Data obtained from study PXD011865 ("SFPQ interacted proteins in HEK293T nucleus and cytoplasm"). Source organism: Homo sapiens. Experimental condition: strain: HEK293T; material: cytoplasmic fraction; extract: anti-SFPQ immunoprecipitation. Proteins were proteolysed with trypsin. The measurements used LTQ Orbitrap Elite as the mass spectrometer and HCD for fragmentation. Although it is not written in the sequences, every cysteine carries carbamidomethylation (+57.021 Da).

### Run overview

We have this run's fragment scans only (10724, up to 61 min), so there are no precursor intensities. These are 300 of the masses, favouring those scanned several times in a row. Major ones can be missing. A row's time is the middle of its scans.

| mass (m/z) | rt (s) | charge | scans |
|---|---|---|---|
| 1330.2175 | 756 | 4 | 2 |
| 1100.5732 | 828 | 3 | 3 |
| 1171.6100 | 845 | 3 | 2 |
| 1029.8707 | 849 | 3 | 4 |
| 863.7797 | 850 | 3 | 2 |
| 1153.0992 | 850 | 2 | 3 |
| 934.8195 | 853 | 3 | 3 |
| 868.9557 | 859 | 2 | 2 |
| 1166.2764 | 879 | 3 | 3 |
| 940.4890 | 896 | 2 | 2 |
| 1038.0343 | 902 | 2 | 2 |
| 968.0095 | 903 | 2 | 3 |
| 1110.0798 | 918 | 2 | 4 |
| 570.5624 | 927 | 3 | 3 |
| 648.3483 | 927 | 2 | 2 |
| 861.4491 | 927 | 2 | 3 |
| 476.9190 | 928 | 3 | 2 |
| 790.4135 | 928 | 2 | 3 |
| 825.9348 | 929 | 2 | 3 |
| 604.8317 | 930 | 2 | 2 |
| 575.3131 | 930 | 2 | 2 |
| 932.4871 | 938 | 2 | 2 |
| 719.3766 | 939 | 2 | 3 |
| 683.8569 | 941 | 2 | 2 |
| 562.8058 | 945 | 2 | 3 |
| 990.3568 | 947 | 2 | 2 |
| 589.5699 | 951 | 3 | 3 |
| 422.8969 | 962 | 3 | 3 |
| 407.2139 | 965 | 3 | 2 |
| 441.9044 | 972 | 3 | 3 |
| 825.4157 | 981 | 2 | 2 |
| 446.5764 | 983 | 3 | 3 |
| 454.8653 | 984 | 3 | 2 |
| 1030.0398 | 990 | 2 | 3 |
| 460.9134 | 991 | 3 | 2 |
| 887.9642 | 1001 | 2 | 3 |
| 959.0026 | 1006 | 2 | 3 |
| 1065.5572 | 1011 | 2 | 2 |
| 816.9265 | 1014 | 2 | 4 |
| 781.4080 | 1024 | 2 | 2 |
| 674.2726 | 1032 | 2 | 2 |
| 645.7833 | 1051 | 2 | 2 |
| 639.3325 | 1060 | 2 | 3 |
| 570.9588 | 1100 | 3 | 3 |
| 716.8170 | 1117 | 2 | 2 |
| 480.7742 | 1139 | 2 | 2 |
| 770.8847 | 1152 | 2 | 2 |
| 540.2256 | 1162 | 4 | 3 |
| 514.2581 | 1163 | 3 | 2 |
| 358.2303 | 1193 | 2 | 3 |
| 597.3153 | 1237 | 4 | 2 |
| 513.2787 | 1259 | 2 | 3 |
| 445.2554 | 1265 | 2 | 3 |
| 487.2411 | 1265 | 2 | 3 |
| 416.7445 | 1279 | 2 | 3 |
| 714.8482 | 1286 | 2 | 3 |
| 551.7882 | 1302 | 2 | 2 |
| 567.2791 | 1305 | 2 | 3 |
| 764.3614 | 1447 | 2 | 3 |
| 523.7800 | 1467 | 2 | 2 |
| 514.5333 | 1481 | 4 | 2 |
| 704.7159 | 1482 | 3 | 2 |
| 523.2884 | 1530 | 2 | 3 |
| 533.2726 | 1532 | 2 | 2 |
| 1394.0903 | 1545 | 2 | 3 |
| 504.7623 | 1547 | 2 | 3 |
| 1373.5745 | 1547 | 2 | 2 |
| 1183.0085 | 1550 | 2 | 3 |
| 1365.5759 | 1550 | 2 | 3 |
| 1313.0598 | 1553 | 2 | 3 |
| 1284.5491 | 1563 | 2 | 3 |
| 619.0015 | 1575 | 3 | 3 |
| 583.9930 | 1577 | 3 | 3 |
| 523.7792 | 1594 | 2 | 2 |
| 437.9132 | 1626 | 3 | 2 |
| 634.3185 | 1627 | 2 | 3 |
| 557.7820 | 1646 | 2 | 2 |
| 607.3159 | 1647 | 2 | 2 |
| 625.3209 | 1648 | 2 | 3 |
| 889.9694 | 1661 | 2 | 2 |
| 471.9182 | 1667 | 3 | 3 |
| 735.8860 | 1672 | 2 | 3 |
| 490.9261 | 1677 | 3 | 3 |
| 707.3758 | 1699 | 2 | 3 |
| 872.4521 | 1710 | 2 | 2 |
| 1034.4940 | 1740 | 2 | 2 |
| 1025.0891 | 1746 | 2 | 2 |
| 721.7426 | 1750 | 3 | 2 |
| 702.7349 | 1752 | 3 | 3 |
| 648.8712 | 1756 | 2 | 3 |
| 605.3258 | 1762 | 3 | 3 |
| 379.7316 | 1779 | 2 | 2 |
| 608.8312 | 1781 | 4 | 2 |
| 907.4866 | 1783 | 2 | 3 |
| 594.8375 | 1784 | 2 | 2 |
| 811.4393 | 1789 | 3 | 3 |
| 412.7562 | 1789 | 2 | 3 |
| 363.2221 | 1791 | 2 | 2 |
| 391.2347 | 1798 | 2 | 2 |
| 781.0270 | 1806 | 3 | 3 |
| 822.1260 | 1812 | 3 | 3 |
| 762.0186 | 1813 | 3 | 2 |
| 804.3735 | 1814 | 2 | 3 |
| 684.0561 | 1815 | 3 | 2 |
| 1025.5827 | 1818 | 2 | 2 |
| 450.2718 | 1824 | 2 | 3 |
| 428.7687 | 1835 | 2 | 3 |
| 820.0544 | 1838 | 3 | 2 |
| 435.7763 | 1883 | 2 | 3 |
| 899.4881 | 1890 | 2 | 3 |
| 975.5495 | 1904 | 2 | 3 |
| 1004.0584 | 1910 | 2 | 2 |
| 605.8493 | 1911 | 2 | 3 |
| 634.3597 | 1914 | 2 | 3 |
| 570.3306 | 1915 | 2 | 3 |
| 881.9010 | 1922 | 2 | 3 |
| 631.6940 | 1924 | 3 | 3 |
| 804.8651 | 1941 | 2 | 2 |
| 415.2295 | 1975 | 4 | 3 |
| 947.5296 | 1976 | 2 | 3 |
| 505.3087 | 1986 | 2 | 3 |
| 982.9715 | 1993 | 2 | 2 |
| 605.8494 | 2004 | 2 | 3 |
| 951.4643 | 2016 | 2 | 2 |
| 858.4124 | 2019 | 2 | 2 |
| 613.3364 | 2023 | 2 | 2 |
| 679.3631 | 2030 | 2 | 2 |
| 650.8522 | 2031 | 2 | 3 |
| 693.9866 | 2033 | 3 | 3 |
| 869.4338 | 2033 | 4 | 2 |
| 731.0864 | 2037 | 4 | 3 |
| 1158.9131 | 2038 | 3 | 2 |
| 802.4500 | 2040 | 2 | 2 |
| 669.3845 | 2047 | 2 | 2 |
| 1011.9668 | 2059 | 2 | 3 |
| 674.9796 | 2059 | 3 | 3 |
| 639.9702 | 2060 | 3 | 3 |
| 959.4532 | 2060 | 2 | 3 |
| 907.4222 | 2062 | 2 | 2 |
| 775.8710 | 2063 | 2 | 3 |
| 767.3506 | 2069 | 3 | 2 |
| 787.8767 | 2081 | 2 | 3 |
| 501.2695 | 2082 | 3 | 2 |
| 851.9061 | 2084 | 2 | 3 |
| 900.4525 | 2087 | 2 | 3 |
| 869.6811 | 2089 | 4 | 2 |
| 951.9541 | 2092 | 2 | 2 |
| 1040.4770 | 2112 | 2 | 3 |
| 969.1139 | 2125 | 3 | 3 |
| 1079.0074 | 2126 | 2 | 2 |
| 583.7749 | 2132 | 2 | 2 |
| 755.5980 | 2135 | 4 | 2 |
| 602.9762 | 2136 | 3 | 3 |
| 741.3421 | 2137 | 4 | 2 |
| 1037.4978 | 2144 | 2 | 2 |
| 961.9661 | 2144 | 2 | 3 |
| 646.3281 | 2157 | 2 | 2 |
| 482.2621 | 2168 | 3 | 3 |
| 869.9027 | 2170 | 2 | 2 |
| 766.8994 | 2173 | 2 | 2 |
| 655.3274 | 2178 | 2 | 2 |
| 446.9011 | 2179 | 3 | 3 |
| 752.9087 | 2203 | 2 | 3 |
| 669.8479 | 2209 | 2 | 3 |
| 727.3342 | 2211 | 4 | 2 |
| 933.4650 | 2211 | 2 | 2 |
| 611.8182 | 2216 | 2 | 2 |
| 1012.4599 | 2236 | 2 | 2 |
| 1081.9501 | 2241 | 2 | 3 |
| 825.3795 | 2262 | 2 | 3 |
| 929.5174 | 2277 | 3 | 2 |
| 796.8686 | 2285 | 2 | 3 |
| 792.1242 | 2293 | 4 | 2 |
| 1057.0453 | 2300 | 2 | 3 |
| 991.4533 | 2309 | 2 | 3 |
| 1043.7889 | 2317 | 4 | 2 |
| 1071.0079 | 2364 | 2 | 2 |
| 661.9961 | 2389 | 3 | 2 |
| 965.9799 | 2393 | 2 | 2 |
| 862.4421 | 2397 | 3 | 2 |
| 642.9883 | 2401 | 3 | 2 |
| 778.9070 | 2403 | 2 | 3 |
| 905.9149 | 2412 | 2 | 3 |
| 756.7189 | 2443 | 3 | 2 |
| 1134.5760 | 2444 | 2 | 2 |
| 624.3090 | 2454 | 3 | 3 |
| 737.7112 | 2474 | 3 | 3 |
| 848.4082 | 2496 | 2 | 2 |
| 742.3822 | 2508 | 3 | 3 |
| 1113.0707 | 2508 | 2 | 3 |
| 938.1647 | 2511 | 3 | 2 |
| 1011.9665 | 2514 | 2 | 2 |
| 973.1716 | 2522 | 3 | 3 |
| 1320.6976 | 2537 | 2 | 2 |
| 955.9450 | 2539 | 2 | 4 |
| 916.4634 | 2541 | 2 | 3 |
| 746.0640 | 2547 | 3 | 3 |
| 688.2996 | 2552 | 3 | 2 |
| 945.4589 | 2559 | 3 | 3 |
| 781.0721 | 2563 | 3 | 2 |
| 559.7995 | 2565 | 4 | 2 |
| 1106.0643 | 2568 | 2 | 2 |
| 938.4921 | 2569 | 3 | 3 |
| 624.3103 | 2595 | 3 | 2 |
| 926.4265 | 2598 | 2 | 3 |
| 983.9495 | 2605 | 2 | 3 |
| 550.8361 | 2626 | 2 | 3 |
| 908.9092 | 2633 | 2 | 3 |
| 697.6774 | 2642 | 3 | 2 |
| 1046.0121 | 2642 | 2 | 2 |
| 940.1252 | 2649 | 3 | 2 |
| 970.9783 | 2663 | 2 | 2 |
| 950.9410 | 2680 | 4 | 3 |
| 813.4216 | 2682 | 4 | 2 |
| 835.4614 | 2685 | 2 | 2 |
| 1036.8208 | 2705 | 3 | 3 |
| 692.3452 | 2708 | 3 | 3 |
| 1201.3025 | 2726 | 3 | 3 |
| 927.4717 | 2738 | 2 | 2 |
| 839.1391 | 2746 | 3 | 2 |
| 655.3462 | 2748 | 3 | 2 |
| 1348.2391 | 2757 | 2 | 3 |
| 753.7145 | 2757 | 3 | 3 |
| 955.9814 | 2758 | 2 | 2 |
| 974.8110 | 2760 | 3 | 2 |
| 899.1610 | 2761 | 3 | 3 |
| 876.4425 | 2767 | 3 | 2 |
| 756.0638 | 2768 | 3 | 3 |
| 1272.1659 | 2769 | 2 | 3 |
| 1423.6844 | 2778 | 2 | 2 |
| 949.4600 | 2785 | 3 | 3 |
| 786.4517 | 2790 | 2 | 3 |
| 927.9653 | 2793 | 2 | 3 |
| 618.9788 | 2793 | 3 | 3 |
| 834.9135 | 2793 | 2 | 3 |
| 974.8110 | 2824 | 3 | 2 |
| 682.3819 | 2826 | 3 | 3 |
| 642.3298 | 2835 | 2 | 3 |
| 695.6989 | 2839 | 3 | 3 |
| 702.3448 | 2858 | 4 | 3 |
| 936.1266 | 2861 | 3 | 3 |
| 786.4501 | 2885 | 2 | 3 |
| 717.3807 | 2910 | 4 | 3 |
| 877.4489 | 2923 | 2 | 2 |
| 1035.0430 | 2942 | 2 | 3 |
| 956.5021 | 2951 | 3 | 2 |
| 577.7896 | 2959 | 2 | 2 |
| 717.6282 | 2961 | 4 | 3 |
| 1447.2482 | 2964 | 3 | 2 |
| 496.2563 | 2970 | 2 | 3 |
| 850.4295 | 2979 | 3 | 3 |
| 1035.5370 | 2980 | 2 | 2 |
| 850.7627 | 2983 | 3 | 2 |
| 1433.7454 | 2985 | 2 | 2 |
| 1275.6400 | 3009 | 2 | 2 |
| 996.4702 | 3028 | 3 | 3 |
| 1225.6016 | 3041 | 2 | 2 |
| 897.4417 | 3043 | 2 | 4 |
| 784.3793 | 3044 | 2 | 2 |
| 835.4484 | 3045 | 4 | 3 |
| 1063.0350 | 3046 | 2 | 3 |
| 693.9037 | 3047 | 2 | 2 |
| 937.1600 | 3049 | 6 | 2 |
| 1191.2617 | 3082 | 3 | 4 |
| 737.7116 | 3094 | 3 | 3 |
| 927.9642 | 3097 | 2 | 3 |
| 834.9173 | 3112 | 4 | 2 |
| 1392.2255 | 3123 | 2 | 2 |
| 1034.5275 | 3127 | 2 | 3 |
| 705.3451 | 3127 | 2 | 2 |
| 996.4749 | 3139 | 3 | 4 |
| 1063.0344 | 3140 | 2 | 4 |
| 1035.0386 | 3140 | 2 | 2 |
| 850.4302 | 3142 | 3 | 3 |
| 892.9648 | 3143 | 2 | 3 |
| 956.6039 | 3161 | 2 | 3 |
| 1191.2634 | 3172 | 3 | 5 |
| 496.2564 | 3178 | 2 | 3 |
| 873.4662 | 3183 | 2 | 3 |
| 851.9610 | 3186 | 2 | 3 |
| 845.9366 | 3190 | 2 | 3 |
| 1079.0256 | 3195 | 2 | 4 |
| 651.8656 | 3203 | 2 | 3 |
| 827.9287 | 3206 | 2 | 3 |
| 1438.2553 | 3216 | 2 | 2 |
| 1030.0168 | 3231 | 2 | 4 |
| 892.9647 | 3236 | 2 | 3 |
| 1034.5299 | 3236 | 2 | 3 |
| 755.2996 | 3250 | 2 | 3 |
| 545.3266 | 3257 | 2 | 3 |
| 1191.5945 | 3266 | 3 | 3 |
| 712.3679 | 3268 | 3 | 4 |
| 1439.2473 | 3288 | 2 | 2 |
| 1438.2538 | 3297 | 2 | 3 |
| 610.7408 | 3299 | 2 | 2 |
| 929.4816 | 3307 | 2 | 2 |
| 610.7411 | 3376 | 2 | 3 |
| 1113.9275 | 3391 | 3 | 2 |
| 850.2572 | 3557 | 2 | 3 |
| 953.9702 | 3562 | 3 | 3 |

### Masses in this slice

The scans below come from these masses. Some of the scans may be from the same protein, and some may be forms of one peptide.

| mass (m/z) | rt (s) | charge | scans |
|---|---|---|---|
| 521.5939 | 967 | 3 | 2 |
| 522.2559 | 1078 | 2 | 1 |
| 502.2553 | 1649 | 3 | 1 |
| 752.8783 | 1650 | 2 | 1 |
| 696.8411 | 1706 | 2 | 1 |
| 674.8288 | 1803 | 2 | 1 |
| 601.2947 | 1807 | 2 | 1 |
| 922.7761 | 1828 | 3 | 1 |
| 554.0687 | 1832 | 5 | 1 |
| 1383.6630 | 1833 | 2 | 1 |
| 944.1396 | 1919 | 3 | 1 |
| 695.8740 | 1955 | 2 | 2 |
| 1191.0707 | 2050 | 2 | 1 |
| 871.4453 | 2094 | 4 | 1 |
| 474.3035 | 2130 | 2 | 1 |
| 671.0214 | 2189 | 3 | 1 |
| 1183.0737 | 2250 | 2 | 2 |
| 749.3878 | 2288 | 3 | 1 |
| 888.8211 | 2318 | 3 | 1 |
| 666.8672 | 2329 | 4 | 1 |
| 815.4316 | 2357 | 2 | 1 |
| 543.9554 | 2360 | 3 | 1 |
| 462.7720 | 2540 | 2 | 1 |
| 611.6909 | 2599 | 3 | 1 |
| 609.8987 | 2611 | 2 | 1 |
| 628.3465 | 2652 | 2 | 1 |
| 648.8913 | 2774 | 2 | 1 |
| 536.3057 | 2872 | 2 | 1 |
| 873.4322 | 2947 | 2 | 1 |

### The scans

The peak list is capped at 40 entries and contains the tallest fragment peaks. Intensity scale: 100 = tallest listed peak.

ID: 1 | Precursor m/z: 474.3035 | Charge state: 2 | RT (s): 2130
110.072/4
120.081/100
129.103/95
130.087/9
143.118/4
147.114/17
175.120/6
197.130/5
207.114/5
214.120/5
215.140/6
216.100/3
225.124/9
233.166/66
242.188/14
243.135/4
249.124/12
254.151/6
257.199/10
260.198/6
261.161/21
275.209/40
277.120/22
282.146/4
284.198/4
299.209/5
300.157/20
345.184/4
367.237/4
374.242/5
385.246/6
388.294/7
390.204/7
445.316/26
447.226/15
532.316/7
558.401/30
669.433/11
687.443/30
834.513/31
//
Candidate: IFELGLKK
Assignment confidence: confident
Labelled peaks:
y1 +K: 147.114
y2 +K: 275.209
y3 +L: 388.294
y4 +G: 445.316
y5 +L: 558.401
y6 +E: 687.443
y7 +F: 834.513
b2 +IF: 261.161
b3 +E: 390.204
y1-H2O: 129.103
y1-NH3: 130.087
y2-H2O: 257.199
y6-H2O: 669.433
a2: 233.166
int EL-CO: 215.140
int EL-H2O: 225.124
int LK: 242.188
int EL: 243.135
int FE-CO: 249.124
int FE: 277.120
int ELG-H2O: 282.146
int LGL: 284.198
int GLK: 299.209
int ELG: 300.157
int FELG: 447.226
F immonium: 120.081

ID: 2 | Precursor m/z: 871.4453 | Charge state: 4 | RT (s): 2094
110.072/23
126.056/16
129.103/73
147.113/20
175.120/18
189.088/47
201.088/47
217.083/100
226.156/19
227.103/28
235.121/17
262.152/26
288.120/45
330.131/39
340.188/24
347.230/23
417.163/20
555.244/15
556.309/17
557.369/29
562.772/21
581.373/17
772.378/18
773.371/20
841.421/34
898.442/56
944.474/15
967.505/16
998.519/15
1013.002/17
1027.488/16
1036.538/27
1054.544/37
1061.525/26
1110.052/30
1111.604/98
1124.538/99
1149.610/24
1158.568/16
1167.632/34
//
Candidate: KPELLQEESLPPPHSSGFLGSKPEGPGPQAESR
Assignment confidence: probable
Labelled peaks:
y1 +R: 175.120
y2 +S: 262.152
y8: 841.421
y9 +G: 898.442
y10 +E: 1027.488
y11 +P: 1124.538
y11++: 562.772
y19++: 944.474
y20++ +H: 1013.002
y21++ +P: 1061.525
y22++ +P: 1110.052
y23++ +P: 1158.568
b2 +KP: 226.156
b5 +ELL: 581.373
b9: 1054.544
b10 +L: 1167.632
b9-H2O: 1036.538
int ES-CO: 189.088
int AE: 201.088
int ES: 217.083
int PE: 227.103
int PH: 235.121
int AES: 288.120
int PEL: 340.188
H immonium: 110.072

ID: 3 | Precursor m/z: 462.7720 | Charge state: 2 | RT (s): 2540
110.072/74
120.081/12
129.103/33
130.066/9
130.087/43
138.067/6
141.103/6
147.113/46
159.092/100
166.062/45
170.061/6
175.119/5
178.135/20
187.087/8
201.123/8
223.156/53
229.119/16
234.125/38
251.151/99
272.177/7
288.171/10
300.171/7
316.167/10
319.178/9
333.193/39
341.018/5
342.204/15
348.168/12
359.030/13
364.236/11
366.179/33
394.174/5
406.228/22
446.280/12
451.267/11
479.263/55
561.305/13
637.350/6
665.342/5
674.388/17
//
Candidate: LHIDLWK
Assignment confidence: confident
Labelled peaks:
y1 +K: 147.113
y2 +W: 333.193
y3 +L: 446.280
y4 +D: 561.305
y5 +I: 674.388
y6++ +H: 406.228
b2 +LH: 251.151
b3 +I: 364.236
b4 +D: 479.263
y1-H2O: 129.103
y1-NH3: 130.087
y2-NH3: 316.167
a2: 223.156
a4: 451.267
int ID-CO: 201.123
int ID: 229.119
int LW-CO: 272.177
int LW: 300.171
int IDL: 342.204
int HID: 366.179
H immonium: 110.072
W immonium: 159.092

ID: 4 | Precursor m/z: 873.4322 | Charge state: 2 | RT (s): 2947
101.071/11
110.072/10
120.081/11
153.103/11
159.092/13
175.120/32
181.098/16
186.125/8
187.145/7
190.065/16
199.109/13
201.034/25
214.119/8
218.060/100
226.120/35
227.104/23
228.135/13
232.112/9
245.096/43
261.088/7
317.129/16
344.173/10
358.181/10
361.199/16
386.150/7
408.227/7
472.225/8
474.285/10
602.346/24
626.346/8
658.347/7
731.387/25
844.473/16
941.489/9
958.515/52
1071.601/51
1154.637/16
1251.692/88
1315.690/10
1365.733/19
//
Candidate: GCVNPM(ox)INIEQLWR
Assignment confidence: confident
Labelled peaks:
y1 +R: 175.120
y2 +W: 361.199
y3 +L: 474.285
y4 +Q: 602.346
y5 +E: 731.387
y6 +I: 844.473
y7 +N: 958.515
y8 +I: 1071.601
y10 +PM(ox): 1315.690
y10++: 658.347
b2 +GC: 218.060
b3 +V: 317.129
y2-NH3: 344.173
y7-NH3: 941.489
y9-CH4SO: 1154.637
y10-CH4SO: 1251.692
y10-CH4SO++: 626.346
y11-CH4SO: 1365.733
a2: 190.065
int VN-CO: 186.125
int VN: 214.119
int IN: 228.135
int PM(ox): 245.096
int PM(ox)I: 358.181
int NPM(ox)I: 472.225
Q immonium: 101.071
W immonium: 159.092

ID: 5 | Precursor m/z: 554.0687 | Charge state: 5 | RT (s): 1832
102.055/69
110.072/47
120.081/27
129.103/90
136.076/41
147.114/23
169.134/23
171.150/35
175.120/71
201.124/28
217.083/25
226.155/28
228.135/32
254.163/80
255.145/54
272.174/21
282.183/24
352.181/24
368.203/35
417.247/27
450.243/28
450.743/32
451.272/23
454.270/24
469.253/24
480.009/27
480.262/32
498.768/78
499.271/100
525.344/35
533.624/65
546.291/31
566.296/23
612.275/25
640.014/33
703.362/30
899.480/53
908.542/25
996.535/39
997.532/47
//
Candidate: RPNEDSDEDEEKGAVVPPVHDIYR
Assignment confidence: probable
Labelled peaks:
y1 +R: 175.120
y3 +IY: 451.272
y4 +D: 566.296
y5 +H: 703.362
y5++: 352.181
y7 +PV: 899.480
y7++: 450.243
y8 +P: 996.535
y8++: 498.768
b2 +RP: 254.163
b3 +N: 368.203
b5 +ED: 612.275
int GAV: 228.135
E immonium: 102.055
H immonium: 110.072
Y immonium: 136.076
y7++ M+1: 450.743
y8 M+1: 997.532

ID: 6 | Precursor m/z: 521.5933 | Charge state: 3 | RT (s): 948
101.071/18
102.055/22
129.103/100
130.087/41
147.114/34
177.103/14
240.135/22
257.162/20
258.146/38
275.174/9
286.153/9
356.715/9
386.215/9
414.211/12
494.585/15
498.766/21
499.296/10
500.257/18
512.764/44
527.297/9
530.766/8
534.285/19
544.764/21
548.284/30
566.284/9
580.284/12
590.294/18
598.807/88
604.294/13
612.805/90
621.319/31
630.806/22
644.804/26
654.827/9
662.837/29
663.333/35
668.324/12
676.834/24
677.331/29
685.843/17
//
Candidate: REQLM(ox)REEAEQK
Assignment confidence: confident
Labelled peaks:
y1 +K: 147.114
y2 +Q: 275.174
y5 +EAE: 604.294
b2 +RE: 286.153
b3 +Q: 414.211
b4 +L: 527.297
b8++: 544.764
b9++ +A: 580.284
b10++ +E: 644.804
y1-H2O: 129.103
y1-NH3: 130.087
y2-H2O: 257.162
y2-NH3: 258.146
y9-H2O++: 566.284
y10-NH3++: 630.806
a3: 386.215
Q immonium: 101.071
E immonium: 102.055

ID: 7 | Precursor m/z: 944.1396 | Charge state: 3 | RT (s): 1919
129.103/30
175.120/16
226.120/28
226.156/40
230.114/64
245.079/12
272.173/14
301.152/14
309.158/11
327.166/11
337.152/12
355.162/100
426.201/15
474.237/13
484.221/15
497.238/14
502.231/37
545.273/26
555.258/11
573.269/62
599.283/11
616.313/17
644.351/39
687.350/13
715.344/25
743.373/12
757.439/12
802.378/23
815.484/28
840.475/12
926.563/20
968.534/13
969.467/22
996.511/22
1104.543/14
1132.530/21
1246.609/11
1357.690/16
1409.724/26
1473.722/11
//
Candidate: DEVDRKPEYPKPDTQQM(ox)IPFQPR
Assignment confidence: probable
Labelled peaks:
y1 +R: 175.120
y2 +P: 272.173
y5 +PFQ: 644.351
y6 +I: 757.439
y12: 1473.722
b2 +DE: 245.079
b6: 743.373
b8 +PE: 969.467
b9 +Y: 1132.530
b11 +PK: 1357.690
y7-CH4SO: 840.475
y8-CH4SO: 968.534
y12-CH4SO: 1409.724
a9: 1104.543

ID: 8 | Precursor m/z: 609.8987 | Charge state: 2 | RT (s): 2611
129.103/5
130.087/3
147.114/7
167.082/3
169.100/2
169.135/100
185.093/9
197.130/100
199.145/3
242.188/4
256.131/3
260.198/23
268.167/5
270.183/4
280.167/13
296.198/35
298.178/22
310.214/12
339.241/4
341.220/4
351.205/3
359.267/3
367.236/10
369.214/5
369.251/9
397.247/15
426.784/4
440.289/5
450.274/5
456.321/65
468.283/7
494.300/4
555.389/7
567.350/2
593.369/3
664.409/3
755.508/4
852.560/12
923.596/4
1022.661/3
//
Candidate: PVVAPSIVPVLK
Assignment confidence: confident
Labelled peaks:
y1 +K: 147.114
y2 +L: 260.198
y3 +V: 359.267
y4 +P: 456.321
y5 +V: 555.389
y7 +SI: 755.508
y8 +P: 852.560
y8++: 426.784
y9 +A: 923.596
y10 +V: 1022.661
b2 +PV: 197.130
b3 +V: 296.198
b4 +A: 367.236
b7 +PSI: 664.409
y1-H2O: 129.103
y1-NH3: 130.087
y2-H2O: 242.188
y7-H2O++: 369.251
a2: 169.135
a4: 339.241
int PS-H2O: 167.082
int AP: 169.100
int PS: 185.093
int VV: 199.145
int APS: 256.131
int VAP: 268.167
int VVA: 270.183
int PSI-H2O: 280.167
int PSI: 298.178
int IVP: 310.214
int APSI: 369.214
int PSIV: 397.247
int PSIVP: 494.300
int PSIVPV: 593.369

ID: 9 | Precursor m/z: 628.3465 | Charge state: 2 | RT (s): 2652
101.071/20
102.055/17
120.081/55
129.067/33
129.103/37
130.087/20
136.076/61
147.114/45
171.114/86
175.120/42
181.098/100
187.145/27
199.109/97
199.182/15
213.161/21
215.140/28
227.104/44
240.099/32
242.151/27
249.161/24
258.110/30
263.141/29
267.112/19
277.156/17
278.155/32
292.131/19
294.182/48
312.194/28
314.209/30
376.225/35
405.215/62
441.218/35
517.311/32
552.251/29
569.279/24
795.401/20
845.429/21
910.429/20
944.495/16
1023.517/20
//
Candidate: PTLVYIQYMK
Assignment confidence: confident
Labelled peaks:
y1 +K: 147.114
y2 +M: 278.155
y3 +Y: 441.218
y4 +Q: 569.279
y6 +YI: 845.429
y7 +V: 944.495
b2 +PT: 199.109
b3 +L: 312.194
y1-H2O: 129.103
y1-NH3: 130.087
y4-NH3: 552.251
b2-H2O: 181.098
b3-H2O: 294.182
a2: 171.114
int TL-CO: 187.145
int LV: 213.161
int TL: 215.140
int IQ: 242.151
int YI-CO: 249.161
int VY: 263.141
int YI: 277.156
int QY: 292.131
int TLV: 314.209
int LVY: 376.225
int YIQ: 405.215
Q immonium: 101.071
Y immonium: 136.076

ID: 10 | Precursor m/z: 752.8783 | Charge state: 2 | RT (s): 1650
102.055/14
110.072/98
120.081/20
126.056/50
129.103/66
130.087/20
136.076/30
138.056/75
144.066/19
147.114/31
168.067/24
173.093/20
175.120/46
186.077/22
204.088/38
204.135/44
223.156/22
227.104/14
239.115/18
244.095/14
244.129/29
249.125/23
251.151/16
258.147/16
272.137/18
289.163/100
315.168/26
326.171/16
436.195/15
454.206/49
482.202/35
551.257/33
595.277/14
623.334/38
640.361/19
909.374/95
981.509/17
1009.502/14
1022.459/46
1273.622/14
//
Candidate: RFTAFKEEYEGK
Assignment confidence: probable
Labelled peaks:
y1 +K: 147.114
y2 +G: 204.135
b5: 623.334
b8 +KEE: 1009.502
y1-H2O: 129.103
y1-NH3: 130.087
y3-H2O: 315.168
a8: 981.509
E immonium: 102.055
F immonium: 120.081
Y immonium: 136.076

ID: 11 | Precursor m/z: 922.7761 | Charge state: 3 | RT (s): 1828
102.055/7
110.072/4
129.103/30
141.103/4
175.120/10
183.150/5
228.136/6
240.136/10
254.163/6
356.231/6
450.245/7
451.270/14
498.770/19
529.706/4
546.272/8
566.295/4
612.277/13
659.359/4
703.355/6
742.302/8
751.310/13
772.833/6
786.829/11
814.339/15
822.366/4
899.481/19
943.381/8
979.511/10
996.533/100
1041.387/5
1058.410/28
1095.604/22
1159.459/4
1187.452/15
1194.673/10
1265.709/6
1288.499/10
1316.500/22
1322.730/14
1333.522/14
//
The same neutral mass as scan 5, at another charge and at about the same time. Recurring here: that scan's y1, y3, y4, y5, y7, y7++, y8 and y8++.
Candidate: RPNEDSDEDEEKGAVVPPVHDIYR
Assignment confidence: confident
Labelled peaks:
y1 +R: 175.120
y3 +IY: 451.270
y4 +D: 566.295
y5 +H: 703.355
y7 +PV: 899.481
y7++: 450.245
y8 +P: 996.533
y8++: 498.770
y9 +V: 1095.604
y10 +V: 1194.673
y11 +A: 1265.709
y12 +G: 1322.730
b2 +RP: 254.163
b5 +NED: 612.277
b7 +SD: 814.339
b8 +E: 943.381
b9 +D: 1058.410
b9++: 529.706
b10 +E: 1187.452
b11 +E: 1316.500
b13++ +KG: 751.310
b14++ +A: 786.829
y8-NH3: 979.511
b9-NH3: 1041.387
b13-H2O++: 742.302
a10: 1159.459
a11: 1288.499
int GAV: 228.136
int KGAV: 356.231
int PPVHD: 546.272
int PPVHDI: 659.359
E immonium: 102.055
H immonium: 110.072

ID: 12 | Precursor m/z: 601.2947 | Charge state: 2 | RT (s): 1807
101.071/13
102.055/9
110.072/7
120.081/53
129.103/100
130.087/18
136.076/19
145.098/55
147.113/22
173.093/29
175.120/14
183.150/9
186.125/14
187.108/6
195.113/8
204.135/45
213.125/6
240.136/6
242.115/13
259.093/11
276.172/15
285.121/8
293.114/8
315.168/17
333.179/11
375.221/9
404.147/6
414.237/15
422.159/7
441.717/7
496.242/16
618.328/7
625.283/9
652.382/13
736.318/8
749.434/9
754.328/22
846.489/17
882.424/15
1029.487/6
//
Candidate: TAFKEEYEGK
Assignment confidence: confident
Labelled peaks:
y1 +K: 147.113
y2 +G: 204.135
y3 +E: 333.179
y4 +Y: 496.242
y5 +E: 625.283
y6 +E: 754.328
y7 +K: 882.424
y7++: 441.717
y8 +F: 1029.487
b2 +TA: 173.093
y1-H2O: 129.103
y1-NH3: 130.087
y2-H2O: 186.125
y2-NH3: 187.108
y3-H2O: 315.168
y6-H2O: 736.318
a2: 145.098
int EE: 259.093
int FK: 276.172
int EY: 293.114
int EEY-H2O: 404.147
int EEY: 422.159
E immonium: 102.055
F immonium: 120.081
Y immonium: 136.076

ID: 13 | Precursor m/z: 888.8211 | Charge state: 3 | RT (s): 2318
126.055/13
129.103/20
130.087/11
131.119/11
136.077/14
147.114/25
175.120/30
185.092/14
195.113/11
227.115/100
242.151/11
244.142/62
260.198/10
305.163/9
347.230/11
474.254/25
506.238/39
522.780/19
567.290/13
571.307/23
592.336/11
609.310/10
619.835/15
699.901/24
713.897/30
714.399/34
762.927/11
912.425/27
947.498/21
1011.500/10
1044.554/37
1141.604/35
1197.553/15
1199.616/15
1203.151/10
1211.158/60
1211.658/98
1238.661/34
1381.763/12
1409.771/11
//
Candidate: SRPPEERPPGLPLPPPPPSSSAVFR
Assignment confidence: probable
Labelled peaks:
y1 +R: 175.120
y9: 947.498
y9++: 474.254
y10 +P: 1044.554
y10++: 522.780
y11 +P: 1141.604
y11++: 571.307
y12 +P: 1238.661
y12++: 619.835
y23++: 1211.158
b2 +SR: 244.142
b5 +PPE: 567.290
b13++: 713.897
y2-NH3: 305.163
b2-NH3: 227.115
b11-NH3: 1199.616
b13-NH3: 1409.771
int PS: 185.092
int PP: 195.113
b13++ M+1: 714.399
y23++ M+1: 1211.658

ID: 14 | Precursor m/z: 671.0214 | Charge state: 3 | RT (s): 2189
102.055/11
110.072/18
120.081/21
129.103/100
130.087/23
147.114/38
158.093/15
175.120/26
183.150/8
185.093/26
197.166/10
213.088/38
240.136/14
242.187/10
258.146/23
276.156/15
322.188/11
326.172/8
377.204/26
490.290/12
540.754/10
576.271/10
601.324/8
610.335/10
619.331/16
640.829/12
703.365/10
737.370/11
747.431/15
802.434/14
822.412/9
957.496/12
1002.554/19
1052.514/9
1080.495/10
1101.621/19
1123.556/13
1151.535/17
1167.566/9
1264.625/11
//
Candidate: PDLQRPDEEAIKEITEK
Assignment confidence: confident
Labelled peaks:
y1 +K: 147.114
y2 +E: 276.156
y3 +T: 377.204
y4 +I: 490.290
y5 +E: 619.331
y6 +K: 747.431
y16++: 957.496
b2 +PD: 213.088
b3 +L: 326.172
b5 +QR: 610.335
b7 +PD: 822.412
b9 +EE: 1080.495
b9++: 540.754
b10 +A: 1151.535
b10++: 576.271
b11 +I: 1264.625
y1-H2O: 129.103
y1-NH3: 130.087
y2-H2O: 258.146
y5-H2O: 601.324
a2: 185.093
int IK: 242.187
E immonium: 102.055

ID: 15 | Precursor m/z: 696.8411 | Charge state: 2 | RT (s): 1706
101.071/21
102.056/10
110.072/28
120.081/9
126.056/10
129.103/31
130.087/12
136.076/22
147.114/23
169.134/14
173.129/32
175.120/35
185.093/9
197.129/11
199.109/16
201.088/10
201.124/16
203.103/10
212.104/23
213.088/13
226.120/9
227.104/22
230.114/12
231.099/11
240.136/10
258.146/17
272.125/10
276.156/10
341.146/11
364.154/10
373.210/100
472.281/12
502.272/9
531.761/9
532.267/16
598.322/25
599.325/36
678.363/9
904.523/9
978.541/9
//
Candidate: GATEQAAEYVPEK
Assignment confidence: probable
Labelled peaks:
y1 +K: 147.114
y2 +E: 276.156
y3 +P: 373.210
y4 +V: 472.281
b3 +GAT: 230.114
y1-H2O: 129.103
y1-NH3: 130.087
y2-H2O: 258.146
b3-H2O: 212.104
b4-H2O: 341.146
a2: 101.071
int AAE: 272.125
int AEY: 364.154
E immonium: 102.056
Y immonium: 136.076

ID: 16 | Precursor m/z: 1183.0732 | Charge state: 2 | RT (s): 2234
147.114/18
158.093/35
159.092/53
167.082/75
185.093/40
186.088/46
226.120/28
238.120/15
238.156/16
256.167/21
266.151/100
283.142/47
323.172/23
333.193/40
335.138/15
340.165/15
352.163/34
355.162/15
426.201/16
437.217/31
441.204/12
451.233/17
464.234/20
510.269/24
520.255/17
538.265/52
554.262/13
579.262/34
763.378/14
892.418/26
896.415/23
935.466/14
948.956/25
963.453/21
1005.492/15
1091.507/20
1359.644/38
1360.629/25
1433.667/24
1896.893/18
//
Candidate: NAPSVPPQNTPQEAQQVDMWK
Assignment confidence: probable
Labelled peaks:
y1 +K: 147.114
y2 +W: 333.193
y3 +M: 464.234
y4 +D: 579.262
y8: 1005.492
y11 +PQE: 1359.644
y16: 1896.893
y16++: 948.956
b2 +NA: 186.088
b3 +P: 283.142
b4-H2O: 352.163
b5-H2O: 451.233
a2: 158.093
int PS-H2O: 167.082
int PS: 185.093
int PQ: 226.120
int PPQ: 323.172
int PQN: 340.165
int PQE: 355.162
int PQEA: 426.201
int PPQN: 437.217
int PPQNT: 538.265
int PQEAQ: 554.262
W immonium: 159.092

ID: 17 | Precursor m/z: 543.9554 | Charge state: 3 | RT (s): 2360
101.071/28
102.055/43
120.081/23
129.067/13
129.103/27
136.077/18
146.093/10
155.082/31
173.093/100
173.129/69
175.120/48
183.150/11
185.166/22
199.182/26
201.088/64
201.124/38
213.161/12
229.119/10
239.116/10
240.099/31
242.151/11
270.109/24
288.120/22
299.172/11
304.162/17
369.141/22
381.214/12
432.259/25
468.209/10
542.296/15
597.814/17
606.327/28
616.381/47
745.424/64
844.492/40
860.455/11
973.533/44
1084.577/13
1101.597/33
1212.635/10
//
Candidate: AESLQQEVEALKER
Assignment confidence: confident
Labelled peaks:
y1 +R: 175.120
y2 +E: 304.162
y3 +K: 432.259
y5 +AL: 616.381
y6 +E: 745.424
y7 +V: 844.492
y8 +E: 973.533
y9 +Q: 1101.597
b2 +AE: 201.088
b3 +S: 288.120
y9-NH3: 1084.577
y9-H2O++: 542.296
y10-NH3: 1212.635
y10-H2O++: 606.327
b3-H2O: 270.109
a2: 173.093
int SL-CO: 173.129
int SL: 201.124
int EV: 229.119
int LQ: 242.151
Q immonium: 101.071
E immonium: 102.055

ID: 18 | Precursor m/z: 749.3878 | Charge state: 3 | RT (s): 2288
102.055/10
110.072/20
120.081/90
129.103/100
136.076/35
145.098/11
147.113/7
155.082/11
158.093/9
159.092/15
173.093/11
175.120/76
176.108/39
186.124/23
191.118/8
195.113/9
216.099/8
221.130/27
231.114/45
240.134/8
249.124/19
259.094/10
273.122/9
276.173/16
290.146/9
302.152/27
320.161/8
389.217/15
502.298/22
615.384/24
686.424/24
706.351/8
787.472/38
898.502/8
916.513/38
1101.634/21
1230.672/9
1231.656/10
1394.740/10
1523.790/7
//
Candidate: FTAFKEEYEGKETALLVDR
Assignment confidence: confident
Labelled peaks:
y1 +R: 175.120
y2 +D: 290.146
y3 +V: 389.217
y3++: 195.113
y4 +L: 502.298
y5 +L: 615.384
y6 +A: 686.424
y7 +T: 787.472
y8 +E: 916.513
y10 +GK: 1101.634
y11 +E: 1230.672
b2 +FT: 249.124
b3 +A: 320.161
y1-NH3: 158.093
y2-NH3: 273.122
y8-H2O: 898.502
b2-H2O: 231.114
b3-H2O: 302.152
b6-H2O: 706.351
a2: 221.130
int TA-CO: 145.098
int TA-H2O: 155.082
int TA: 173.093
int GK: 186.124
int EE: 259.094
int FK: 276.173
E immonium: 102.055
F immonium: 120.081
Y immonium: 136.076

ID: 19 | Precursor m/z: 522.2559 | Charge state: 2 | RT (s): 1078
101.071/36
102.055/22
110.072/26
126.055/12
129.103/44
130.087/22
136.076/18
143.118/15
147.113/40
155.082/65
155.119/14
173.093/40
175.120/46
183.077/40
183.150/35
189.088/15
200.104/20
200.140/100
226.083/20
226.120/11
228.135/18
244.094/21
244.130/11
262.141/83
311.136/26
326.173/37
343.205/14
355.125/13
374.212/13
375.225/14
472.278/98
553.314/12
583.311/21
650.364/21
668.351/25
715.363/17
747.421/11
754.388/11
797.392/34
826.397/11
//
Candidate: EAQN(deam)QPIDK
Assignment confidence: likely
Also possible: EAQNQ(deam)PIDK, unlikely
The fragments leave the site open.
Labelled peaks, assuming the first:
y1 +K: 147.113
y2 +D: 262.141
y3 +I: 375.225
y4 +P: 472.278
y6 +N(deam)Q: 715.363
y1-H2O: 129.103
y1-NH3: 130.087
y2-H2O: 244.130
y5-NH3: 583.311
y7-NH3: 826.397
b2-H2O: 183.077
b3-H2O: 311.136
a1: 102.055
a2: 173.093
int PID: 326.173
Q immonium: 101.071

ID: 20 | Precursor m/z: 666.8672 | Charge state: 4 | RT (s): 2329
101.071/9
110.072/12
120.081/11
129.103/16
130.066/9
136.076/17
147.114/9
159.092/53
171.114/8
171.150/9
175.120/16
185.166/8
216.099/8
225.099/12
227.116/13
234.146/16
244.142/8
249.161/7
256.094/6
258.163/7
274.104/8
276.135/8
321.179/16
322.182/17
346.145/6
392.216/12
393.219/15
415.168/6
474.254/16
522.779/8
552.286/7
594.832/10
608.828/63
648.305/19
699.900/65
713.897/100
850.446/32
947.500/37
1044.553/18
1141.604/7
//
Same neutral mass as scan 13, at another charge and at about the same time. Recurring here: scan 13's b2, b13++, y1, y9, y9++, y10, y10++ and y11.
Candidate: SRPPEERPPGLPLPPPPPSSSAVFR
Assignment confidence: probable
Labelled peaks:
y1 +R: 175.120
y8: 850.446
y9 +P: 947.500
y9++: 474.254
y10 +P: 1044.553
y10++: 522.779
y11 +P: 1141.604
b2 +SR: 244.142
b10++: 552.286
b11++ +L: 608.828
b13++ +PL: 713.897
b2-NH3: 227.116
int GL: 171.114
F immonium: 120.081

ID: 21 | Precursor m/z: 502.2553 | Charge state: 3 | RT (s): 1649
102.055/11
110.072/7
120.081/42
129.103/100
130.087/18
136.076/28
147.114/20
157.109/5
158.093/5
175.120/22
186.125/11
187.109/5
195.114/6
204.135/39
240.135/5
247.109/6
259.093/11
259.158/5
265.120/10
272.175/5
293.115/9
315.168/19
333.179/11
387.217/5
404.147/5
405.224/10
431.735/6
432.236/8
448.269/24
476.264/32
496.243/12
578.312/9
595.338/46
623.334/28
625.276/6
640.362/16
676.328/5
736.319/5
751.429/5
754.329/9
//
The same neutral mass as scan 10, in a different charge state and at about the same time. Recurring here: that scan's b5, y1 and y2.
Candidate: RFTAFKEEYEGK
Assignment confidence: confident
Labelled peaks:
y1 +K: 147.114
y2 +G: 204.135
y3 +E: 333.179
y4 +Y: 496.243
y6 +EE: 754.329
b3 +RFT: 405.224
b4 +A: 476.264
b5 +F: 623.334
b6 +K: 751.429
y1-H2O: 129.103
y1-NH3: 130.087
y2-H2O: 186.125
y2-NH3: 187.109
y3-H2O: 315.168
y6-H2O: 736.319
b3-H2O: 387.217
b7-H2O++: 431.735
a4: 448.269
a5: 595.338
int EE: 259.093
int EY-CO: 265.120
int EY: 293.115
E immonium: 102.055
F immonium: 120.081
Y immonium: 136.076

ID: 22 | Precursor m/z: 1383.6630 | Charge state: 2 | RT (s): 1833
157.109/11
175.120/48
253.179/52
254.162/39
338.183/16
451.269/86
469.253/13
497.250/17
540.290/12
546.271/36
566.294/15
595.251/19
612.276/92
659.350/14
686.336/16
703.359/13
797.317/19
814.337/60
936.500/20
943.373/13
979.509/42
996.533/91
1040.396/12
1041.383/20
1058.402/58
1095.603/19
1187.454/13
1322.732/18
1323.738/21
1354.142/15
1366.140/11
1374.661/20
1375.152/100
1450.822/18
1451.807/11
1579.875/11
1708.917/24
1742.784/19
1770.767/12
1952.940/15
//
Same neutral mass as scan 5, at another charge and at about the same time. The peaks in common include scan 5's b2, b5, y1, y3, y4, y5 and y8.
Candidate: RPNEDSDEDEEKGAVVPPVHDIYR
Assignment confidence: confident
Labelled peaks:
y1 +R: 175.120
y2 +Y: 338.183
y3 +I: 451.269
y4 +D: 566.294
y5 +H: 703.359
y8 +PPV: 996.533
y9 +V: 1095.603
y12 +GAV: 1322.732
y13 +K: 1450.822
y14 +E: 1579.875
y15 +E: 1708.917
b2 +RP: 254.162
b4 +NE: 497.250
b5 +D: 612.276
b7 +SD: 814.337
b8 +E: 943.373
b9 +D: 1058.402
b10 +E: 1187.454
b16: 1770.767
y1-H2O: 157.109
y5-NH3: 686.336
y8-NH3: 979.509
b5-NH3: 595.251
b7-NH3: 797.317
b9-H2O: 1040.396
b9-NH3: 1041.383
a4: 469.253
a16: 1742.784
precursor-H2O++: 1374.661
precursor-NH3++: 1375.152
int PPVHD: 546.271
int PPVHDI: 659.350
y12 M+1: 1323.738

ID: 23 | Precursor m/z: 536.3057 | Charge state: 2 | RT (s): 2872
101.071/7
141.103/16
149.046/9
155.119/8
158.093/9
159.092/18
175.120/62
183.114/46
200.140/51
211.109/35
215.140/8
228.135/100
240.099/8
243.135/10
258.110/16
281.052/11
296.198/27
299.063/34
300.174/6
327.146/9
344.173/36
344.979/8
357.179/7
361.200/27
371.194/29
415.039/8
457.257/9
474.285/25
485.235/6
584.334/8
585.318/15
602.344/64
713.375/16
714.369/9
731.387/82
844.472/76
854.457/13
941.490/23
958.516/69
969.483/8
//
Relative to scan 4, this peptide measures about 674.25 Da lighter. Shared peaks include that scan's y1, y2, y3, y4, y5, y6 and y7.
Candidate: INIEQLWR
Assignment confidence: confident
Labelled peaks:
y1 +R: 175.120
y2 +W: 361.200
y3 +L: 474.285
y4 +Q: 602.344
y5 +E: 731.387
y6 +I: 844.472
y7 +N: 958.516
b2 +IN: 228.135
y1-NH3: 158.093
y2-NH3: 344.173
y3-NH3: 457.257
y4-H2O: 584.334
y4-NH3: 585.318
y5-H2O: 713.375
y7-NH3: 941.490
b2-NH3: 211.109
a2: 200.140
int IE-CO: 215.140
int EQ-H2O: 240.099
int IE: 243.135
int EQ: 258.110
int LW: 300.174
int NIE: 357.179
int IEQ: 371.194
int NIEQ: 485.235
Q immonium: 101.071
W immonium: 159.092

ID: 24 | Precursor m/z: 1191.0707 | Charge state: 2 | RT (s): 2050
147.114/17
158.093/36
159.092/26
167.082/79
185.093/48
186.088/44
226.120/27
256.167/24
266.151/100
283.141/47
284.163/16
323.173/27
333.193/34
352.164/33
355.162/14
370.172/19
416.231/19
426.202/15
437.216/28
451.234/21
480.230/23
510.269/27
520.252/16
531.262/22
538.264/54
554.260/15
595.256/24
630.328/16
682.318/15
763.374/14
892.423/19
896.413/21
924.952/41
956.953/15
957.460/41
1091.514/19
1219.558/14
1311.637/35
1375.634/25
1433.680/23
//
Relative to scan 16, the neutral mass is about 15.99 Da heavier. Shared peaks include scan 16's b2, b3, y1 and y2. Shifted by that mass, divided by the ion's charge: that scan's y3 to 480.230, y4 to 595.256, y11 to 1375.634, y16++ to 956.953.
Candidate: NAPSVPPQNTPQEAQQVDM(ox)WK
Assignment confidence: probable
Labelled peaks:
y1 +K: 147.114
y2 +W: 333.193
y3 +M(ox): 480.230
y4 +D: 595.256
y11: 1375.634
y16++: 956.953
b2 +NA: 186.088
b3 +P: 283.141
b4 +S: 370.172
y3-CH4SO: 416.231
y4-CH4SO: 531.262
y5-CH4SO: 630.328
y11-CH4SO: 1311.637
y16-CH4SO++: 924.952
b4-H2O: 352.164
b5-H2O: 451.234
a2: 158.093
int PSV-H2O: 266.151
int PSV: 284.163
int PPQ: 323.173
int PQE: 355.162
int PQEA: 426.202
int PPQN: 437.216
int PPQNT: 538.264
int PQEAQ: 554.260
int PQEAQQ: 682.318
W immonium: 159.092

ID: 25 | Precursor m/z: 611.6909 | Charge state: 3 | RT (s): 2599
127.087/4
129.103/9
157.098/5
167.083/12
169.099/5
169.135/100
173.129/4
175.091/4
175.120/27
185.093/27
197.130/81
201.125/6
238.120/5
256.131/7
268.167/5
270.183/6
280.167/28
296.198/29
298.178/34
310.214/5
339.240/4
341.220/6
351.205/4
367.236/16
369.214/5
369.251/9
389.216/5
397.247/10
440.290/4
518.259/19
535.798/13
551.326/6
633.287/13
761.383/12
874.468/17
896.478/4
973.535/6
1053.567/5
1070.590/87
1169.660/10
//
Against scan 8, the neutral mass is about 614.27 Da heavier. Shared peaks include that scan's b2, b3 and b4. Moved by the same mass: that scan's y1 to 761.383 (y6 here), y2 to 874.468 (y7 here), y3 to 973.535 (y8 here), y4 to 1070.590 (y9 here), y5 to 1169.660 (y10 here).
Candidate: PVVAPSIVPVLKDEVDR
Assignment confidence: confident
Labelled peaks:
y1 +R: 175.120
y3 +VD: 389.216
y4 +E: 518.259
y5 +D: 633.287
y6 +K: 761.383
y7 +L: 874.468
y8 +V: 973.535
y9 +P: 1070.590
y9++: 535.798
y10 +V: 1169.660
b2 +PV: 197.130
b3 +V: 296.198
b4 +A: 367.236
b6 +PS: 551.326
y9-NH3: 1053.567
a2: 169.135
a4: 339.240
int PS-CO: 157.098
int PS-H2O: 167.083
int AP: 169.099
int SI-CO: 173.129
int PS: 185.093
int SI: 201.125
int APS-H2O: 238.120
int APS: 256.131
int VAP: 268.167
int VVA: 270.183
int PSI-H2O: 280.167
int PSI: 298.178
int IVP: 310.214
int APSI: 369.214
int PSIV: 397.247

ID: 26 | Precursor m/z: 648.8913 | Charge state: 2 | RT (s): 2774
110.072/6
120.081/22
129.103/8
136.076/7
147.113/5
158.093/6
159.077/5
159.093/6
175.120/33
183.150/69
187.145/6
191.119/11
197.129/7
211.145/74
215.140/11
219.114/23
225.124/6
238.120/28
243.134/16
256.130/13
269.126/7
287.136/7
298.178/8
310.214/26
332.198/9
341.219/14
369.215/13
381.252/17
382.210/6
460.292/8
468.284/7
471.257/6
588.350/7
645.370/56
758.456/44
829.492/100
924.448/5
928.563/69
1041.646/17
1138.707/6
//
Candidate: ASPLVAIGQTLAR
Assignment confidence: confident
Labelled peaks:
y1 +R: 175.120
y4 +TLA: 460.292
y5 +Q: 588.350
y6 +G: 645.370
y7 +I: 758.456
y8 +A: 829.492
y9 +V: 928.563
y10 +L: 1041.646
y11 +P: 1138.707
b2 +AS: 159.077
b3 +P: 256.130
b4 +L: 369.215
b5 +V: 468.284
y1-NH3: 158.093
b3-H2O: 238.120
a4: 341.219
int PL-CO: 183.150
int TL-CO: 187.145
int TL-H2O: 197.129
int PL: 211.145
int TL: 215.140
int GQT-H2O: 269.126
int GQT: 287.136
int SPL: 298.178
int PLV: 310.214
int PLVA: 381.252

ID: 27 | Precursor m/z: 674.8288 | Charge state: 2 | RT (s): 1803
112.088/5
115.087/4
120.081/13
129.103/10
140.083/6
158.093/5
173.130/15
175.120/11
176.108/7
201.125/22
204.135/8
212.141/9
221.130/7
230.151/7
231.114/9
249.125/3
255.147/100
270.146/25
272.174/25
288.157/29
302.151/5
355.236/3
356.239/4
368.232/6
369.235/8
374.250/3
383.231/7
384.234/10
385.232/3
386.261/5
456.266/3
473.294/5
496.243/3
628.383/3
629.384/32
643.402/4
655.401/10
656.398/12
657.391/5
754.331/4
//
Against scan 12, this peptide measures about 147.07 Da heavier. The peaks in common include scan 12's y2, y4 and y6.
Candidate: FTAFKEEYEGK
Assignment confidence: probable
Labelled peaks:
y2 +GK: 204.135
y4 +YE: 496.243
y6 +EE: 754.331
b2 +FT: 249.125
y1-H2O: 129.103
b2-H2O: 231.114
b3-H2O: 302.151
a2: 221.130
F immonium: 120.081

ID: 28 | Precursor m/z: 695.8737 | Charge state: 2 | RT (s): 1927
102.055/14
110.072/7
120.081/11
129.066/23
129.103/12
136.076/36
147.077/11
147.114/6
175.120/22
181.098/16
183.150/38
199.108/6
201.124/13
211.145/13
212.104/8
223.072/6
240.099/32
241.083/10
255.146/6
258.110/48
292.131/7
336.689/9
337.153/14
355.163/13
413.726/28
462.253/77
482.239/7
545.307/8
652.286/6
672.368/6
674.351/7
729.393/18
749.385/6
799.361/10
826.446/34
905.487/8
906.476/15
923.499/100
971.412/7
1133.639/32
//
Candidate: EQPLPPGPIGTER
Assignment confidence: confident
Labelled peaks:
y1 +R: 175.120
y6: 672.368
y6++: 336.689
y7 +G: 729.393
y8 +P: 826.446
y8++: 413.726
y9 +P: 923.499
y9++: 462.253
y11 +PL: 1133.639
b2 +EQ: 258.110
b3 +P: 355.163
y9-H2O: 905.487
y9-NH3: 906.476
b2-H2O: 240.099
b2-NH3: 241.083
b3-H2O: 337.153
a1: 102.055
int PL-CO: 183.150
int PL: 211.145

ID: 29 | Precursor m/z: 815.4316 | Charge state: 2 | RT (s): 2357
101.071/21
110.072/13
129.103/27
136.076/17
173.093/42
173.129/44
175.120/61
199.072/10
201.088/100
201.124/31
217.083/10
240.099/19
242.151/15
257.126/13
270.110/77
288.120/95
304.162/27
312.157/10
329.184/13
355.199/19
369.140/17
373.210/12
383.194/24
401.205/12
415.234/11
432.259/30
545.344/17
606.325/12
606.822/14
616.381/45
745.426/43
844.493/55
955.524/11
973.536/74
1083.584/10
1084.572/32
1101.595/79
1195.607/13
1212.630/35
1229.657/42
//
The same neutral mass as scan 17, at another charge and at about the same time. Shared peaks include that scan's y1, y2, y3, y5, y6, y7, y8 and y9.
Candidate: AESLQQEVEALKER
Assignment confidence: confident
Labelled peaks:
y1 +R: 175.120
y2 +E: 304.162
y3 +K: 432.259
y4 +L: 545.344
y5 +A: 616.381
y6 +E: 745.426
y7 +V: 844.493
y8 +E: 973.536
y9 +Q: 1101.595
y10 +Q: 1229.657
b2 +AE: 201.088
b3 +S: 288.120
b4 +L: 401.205
y3-NH3: 415.234
y8-H2O: 955.524
y9-H2O: 1083.584
y9-NH3: 1084.572
y10-NH3: 1212.630
y10-H2O++: 606.325
y10-NH3++: 606.822
b3-H2O: 270.110
b4-H2O: 383.194
a2: 173.093
a4: 373.210
int SL-CO: 173.129
int ES-H2O: 199.072
int SL: 201.124
int ES: 217.083
int LQ: 242.151
int QQ: 257.126
int SLQ: 329.184
Q immonium: 101.071

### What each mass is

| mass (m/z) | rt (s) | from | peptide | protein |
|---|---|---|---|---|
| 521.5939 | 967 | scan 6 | REQLM(ox)REEAEQK | CAPRIN1 |
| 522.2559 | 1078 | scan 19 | EAQN(deam)QPIDK (site uncertain) | CSTF3 |
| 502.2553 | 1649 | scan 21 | RFTAFKEEYEGK | CSTF3 |
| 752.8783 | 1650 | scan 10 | RFTAFKEEYEGK | CSTF3 |
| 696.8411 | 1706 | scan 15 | GATEQAAEYVPEK | CSTF3 |
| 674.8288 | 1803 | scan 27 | FTAFKEEYEGK | CSTF3 |
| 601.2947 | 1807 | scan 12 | TAFKEEYEGK | CSTF3 |
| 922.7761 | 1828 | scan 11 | RPNEDSDEDEEKGAVVPPVHDIYR | CSTF3 |
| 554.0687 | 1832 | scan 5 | RPNEDSDEDEEKGAVVPPVHDIYR | CSTF3 |
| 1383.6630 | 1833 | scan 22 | RPNEDSDEDEEKGAVVPPVHDIYR | CSTF3 |
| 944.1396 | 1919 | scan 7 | DEVDRKPEYPKPDTQQM(ox)IPFQPR | CSTF3 |
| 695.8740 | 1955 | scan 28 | EQPLPPGPIGTER | PRRC2A |
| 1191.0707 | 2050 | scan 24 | NAPSVPPQNTPQEAQQVDM(ox)WK | CSTF3 |
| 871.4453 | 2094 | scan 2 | KPELLQEESLPPPHSSGFLGSKPEGPGPQAESR | PRRC2A |
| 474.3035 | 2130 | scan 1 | IFELGLKK | CSTF3 |
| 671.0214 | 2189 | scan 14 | PDLQRPDEEAIKEITEK | SNW1 |
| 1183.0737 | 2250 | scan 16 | NAPSVPPQNTPQEAQQVDMWK | CSTF3 |
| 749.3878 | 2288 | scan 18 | FTAFKEEYEGKETALLVDR | CSTF3 |
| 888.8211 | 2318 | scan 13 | SRPPEERPPGLPLPPPPPSSSAVFR | PRRC2A |
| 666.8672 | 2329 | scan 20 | SRPPEERPPGLPLPPPPPSSSAVFR | PRRC2A |
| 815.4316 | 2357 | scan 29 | AESLQQEVEALKER | DCTN1 |
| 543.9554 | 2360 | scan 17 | AESLQQEVEALKER | DCTN1 |
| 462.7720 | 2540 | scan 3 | LHIDLWK | CSTF3 |
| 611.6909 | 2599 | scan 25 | PVVAPSIVPVLKDEVDR | CSTF3 |
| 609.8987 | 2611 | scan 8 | PVVAPSIVPVLK | CSTF3 |
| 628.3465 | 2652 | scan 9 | PTLVYIQYMK | CSTF3 |
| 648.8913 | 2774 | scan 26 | ASPLVAIGQTLAR | SLX9 |
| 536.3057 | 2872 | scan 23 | INIEQLWR | CSTF3 |
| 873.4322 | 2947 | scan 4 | GCVNPM(ox)INIEQLWR | CSTF3 |

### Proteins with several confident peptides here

- Scans 1, 3, 4, 5, 7, 8, 9, 10, 11, 12, 15, 16, 18, 19, 21, 22, 23, 24, 25 and 27: 16 peptides of Cleavage stimulation factor subunit 3 (CSTF3, Q12996). These scans cover residues 5-17, 41-49, 96-102, 175-188, 233-253, 374-383, 432-439, 508-527, 561-595 and 686-709 of its 717 residues.
- Scans 2, 13, 20 and 28: 3 peptides of Protein PRRC2A (PRRC2A, P48634). These scans cover residues 1440-1464, 1567-1599 and 1725-1737 of its 2157 residues.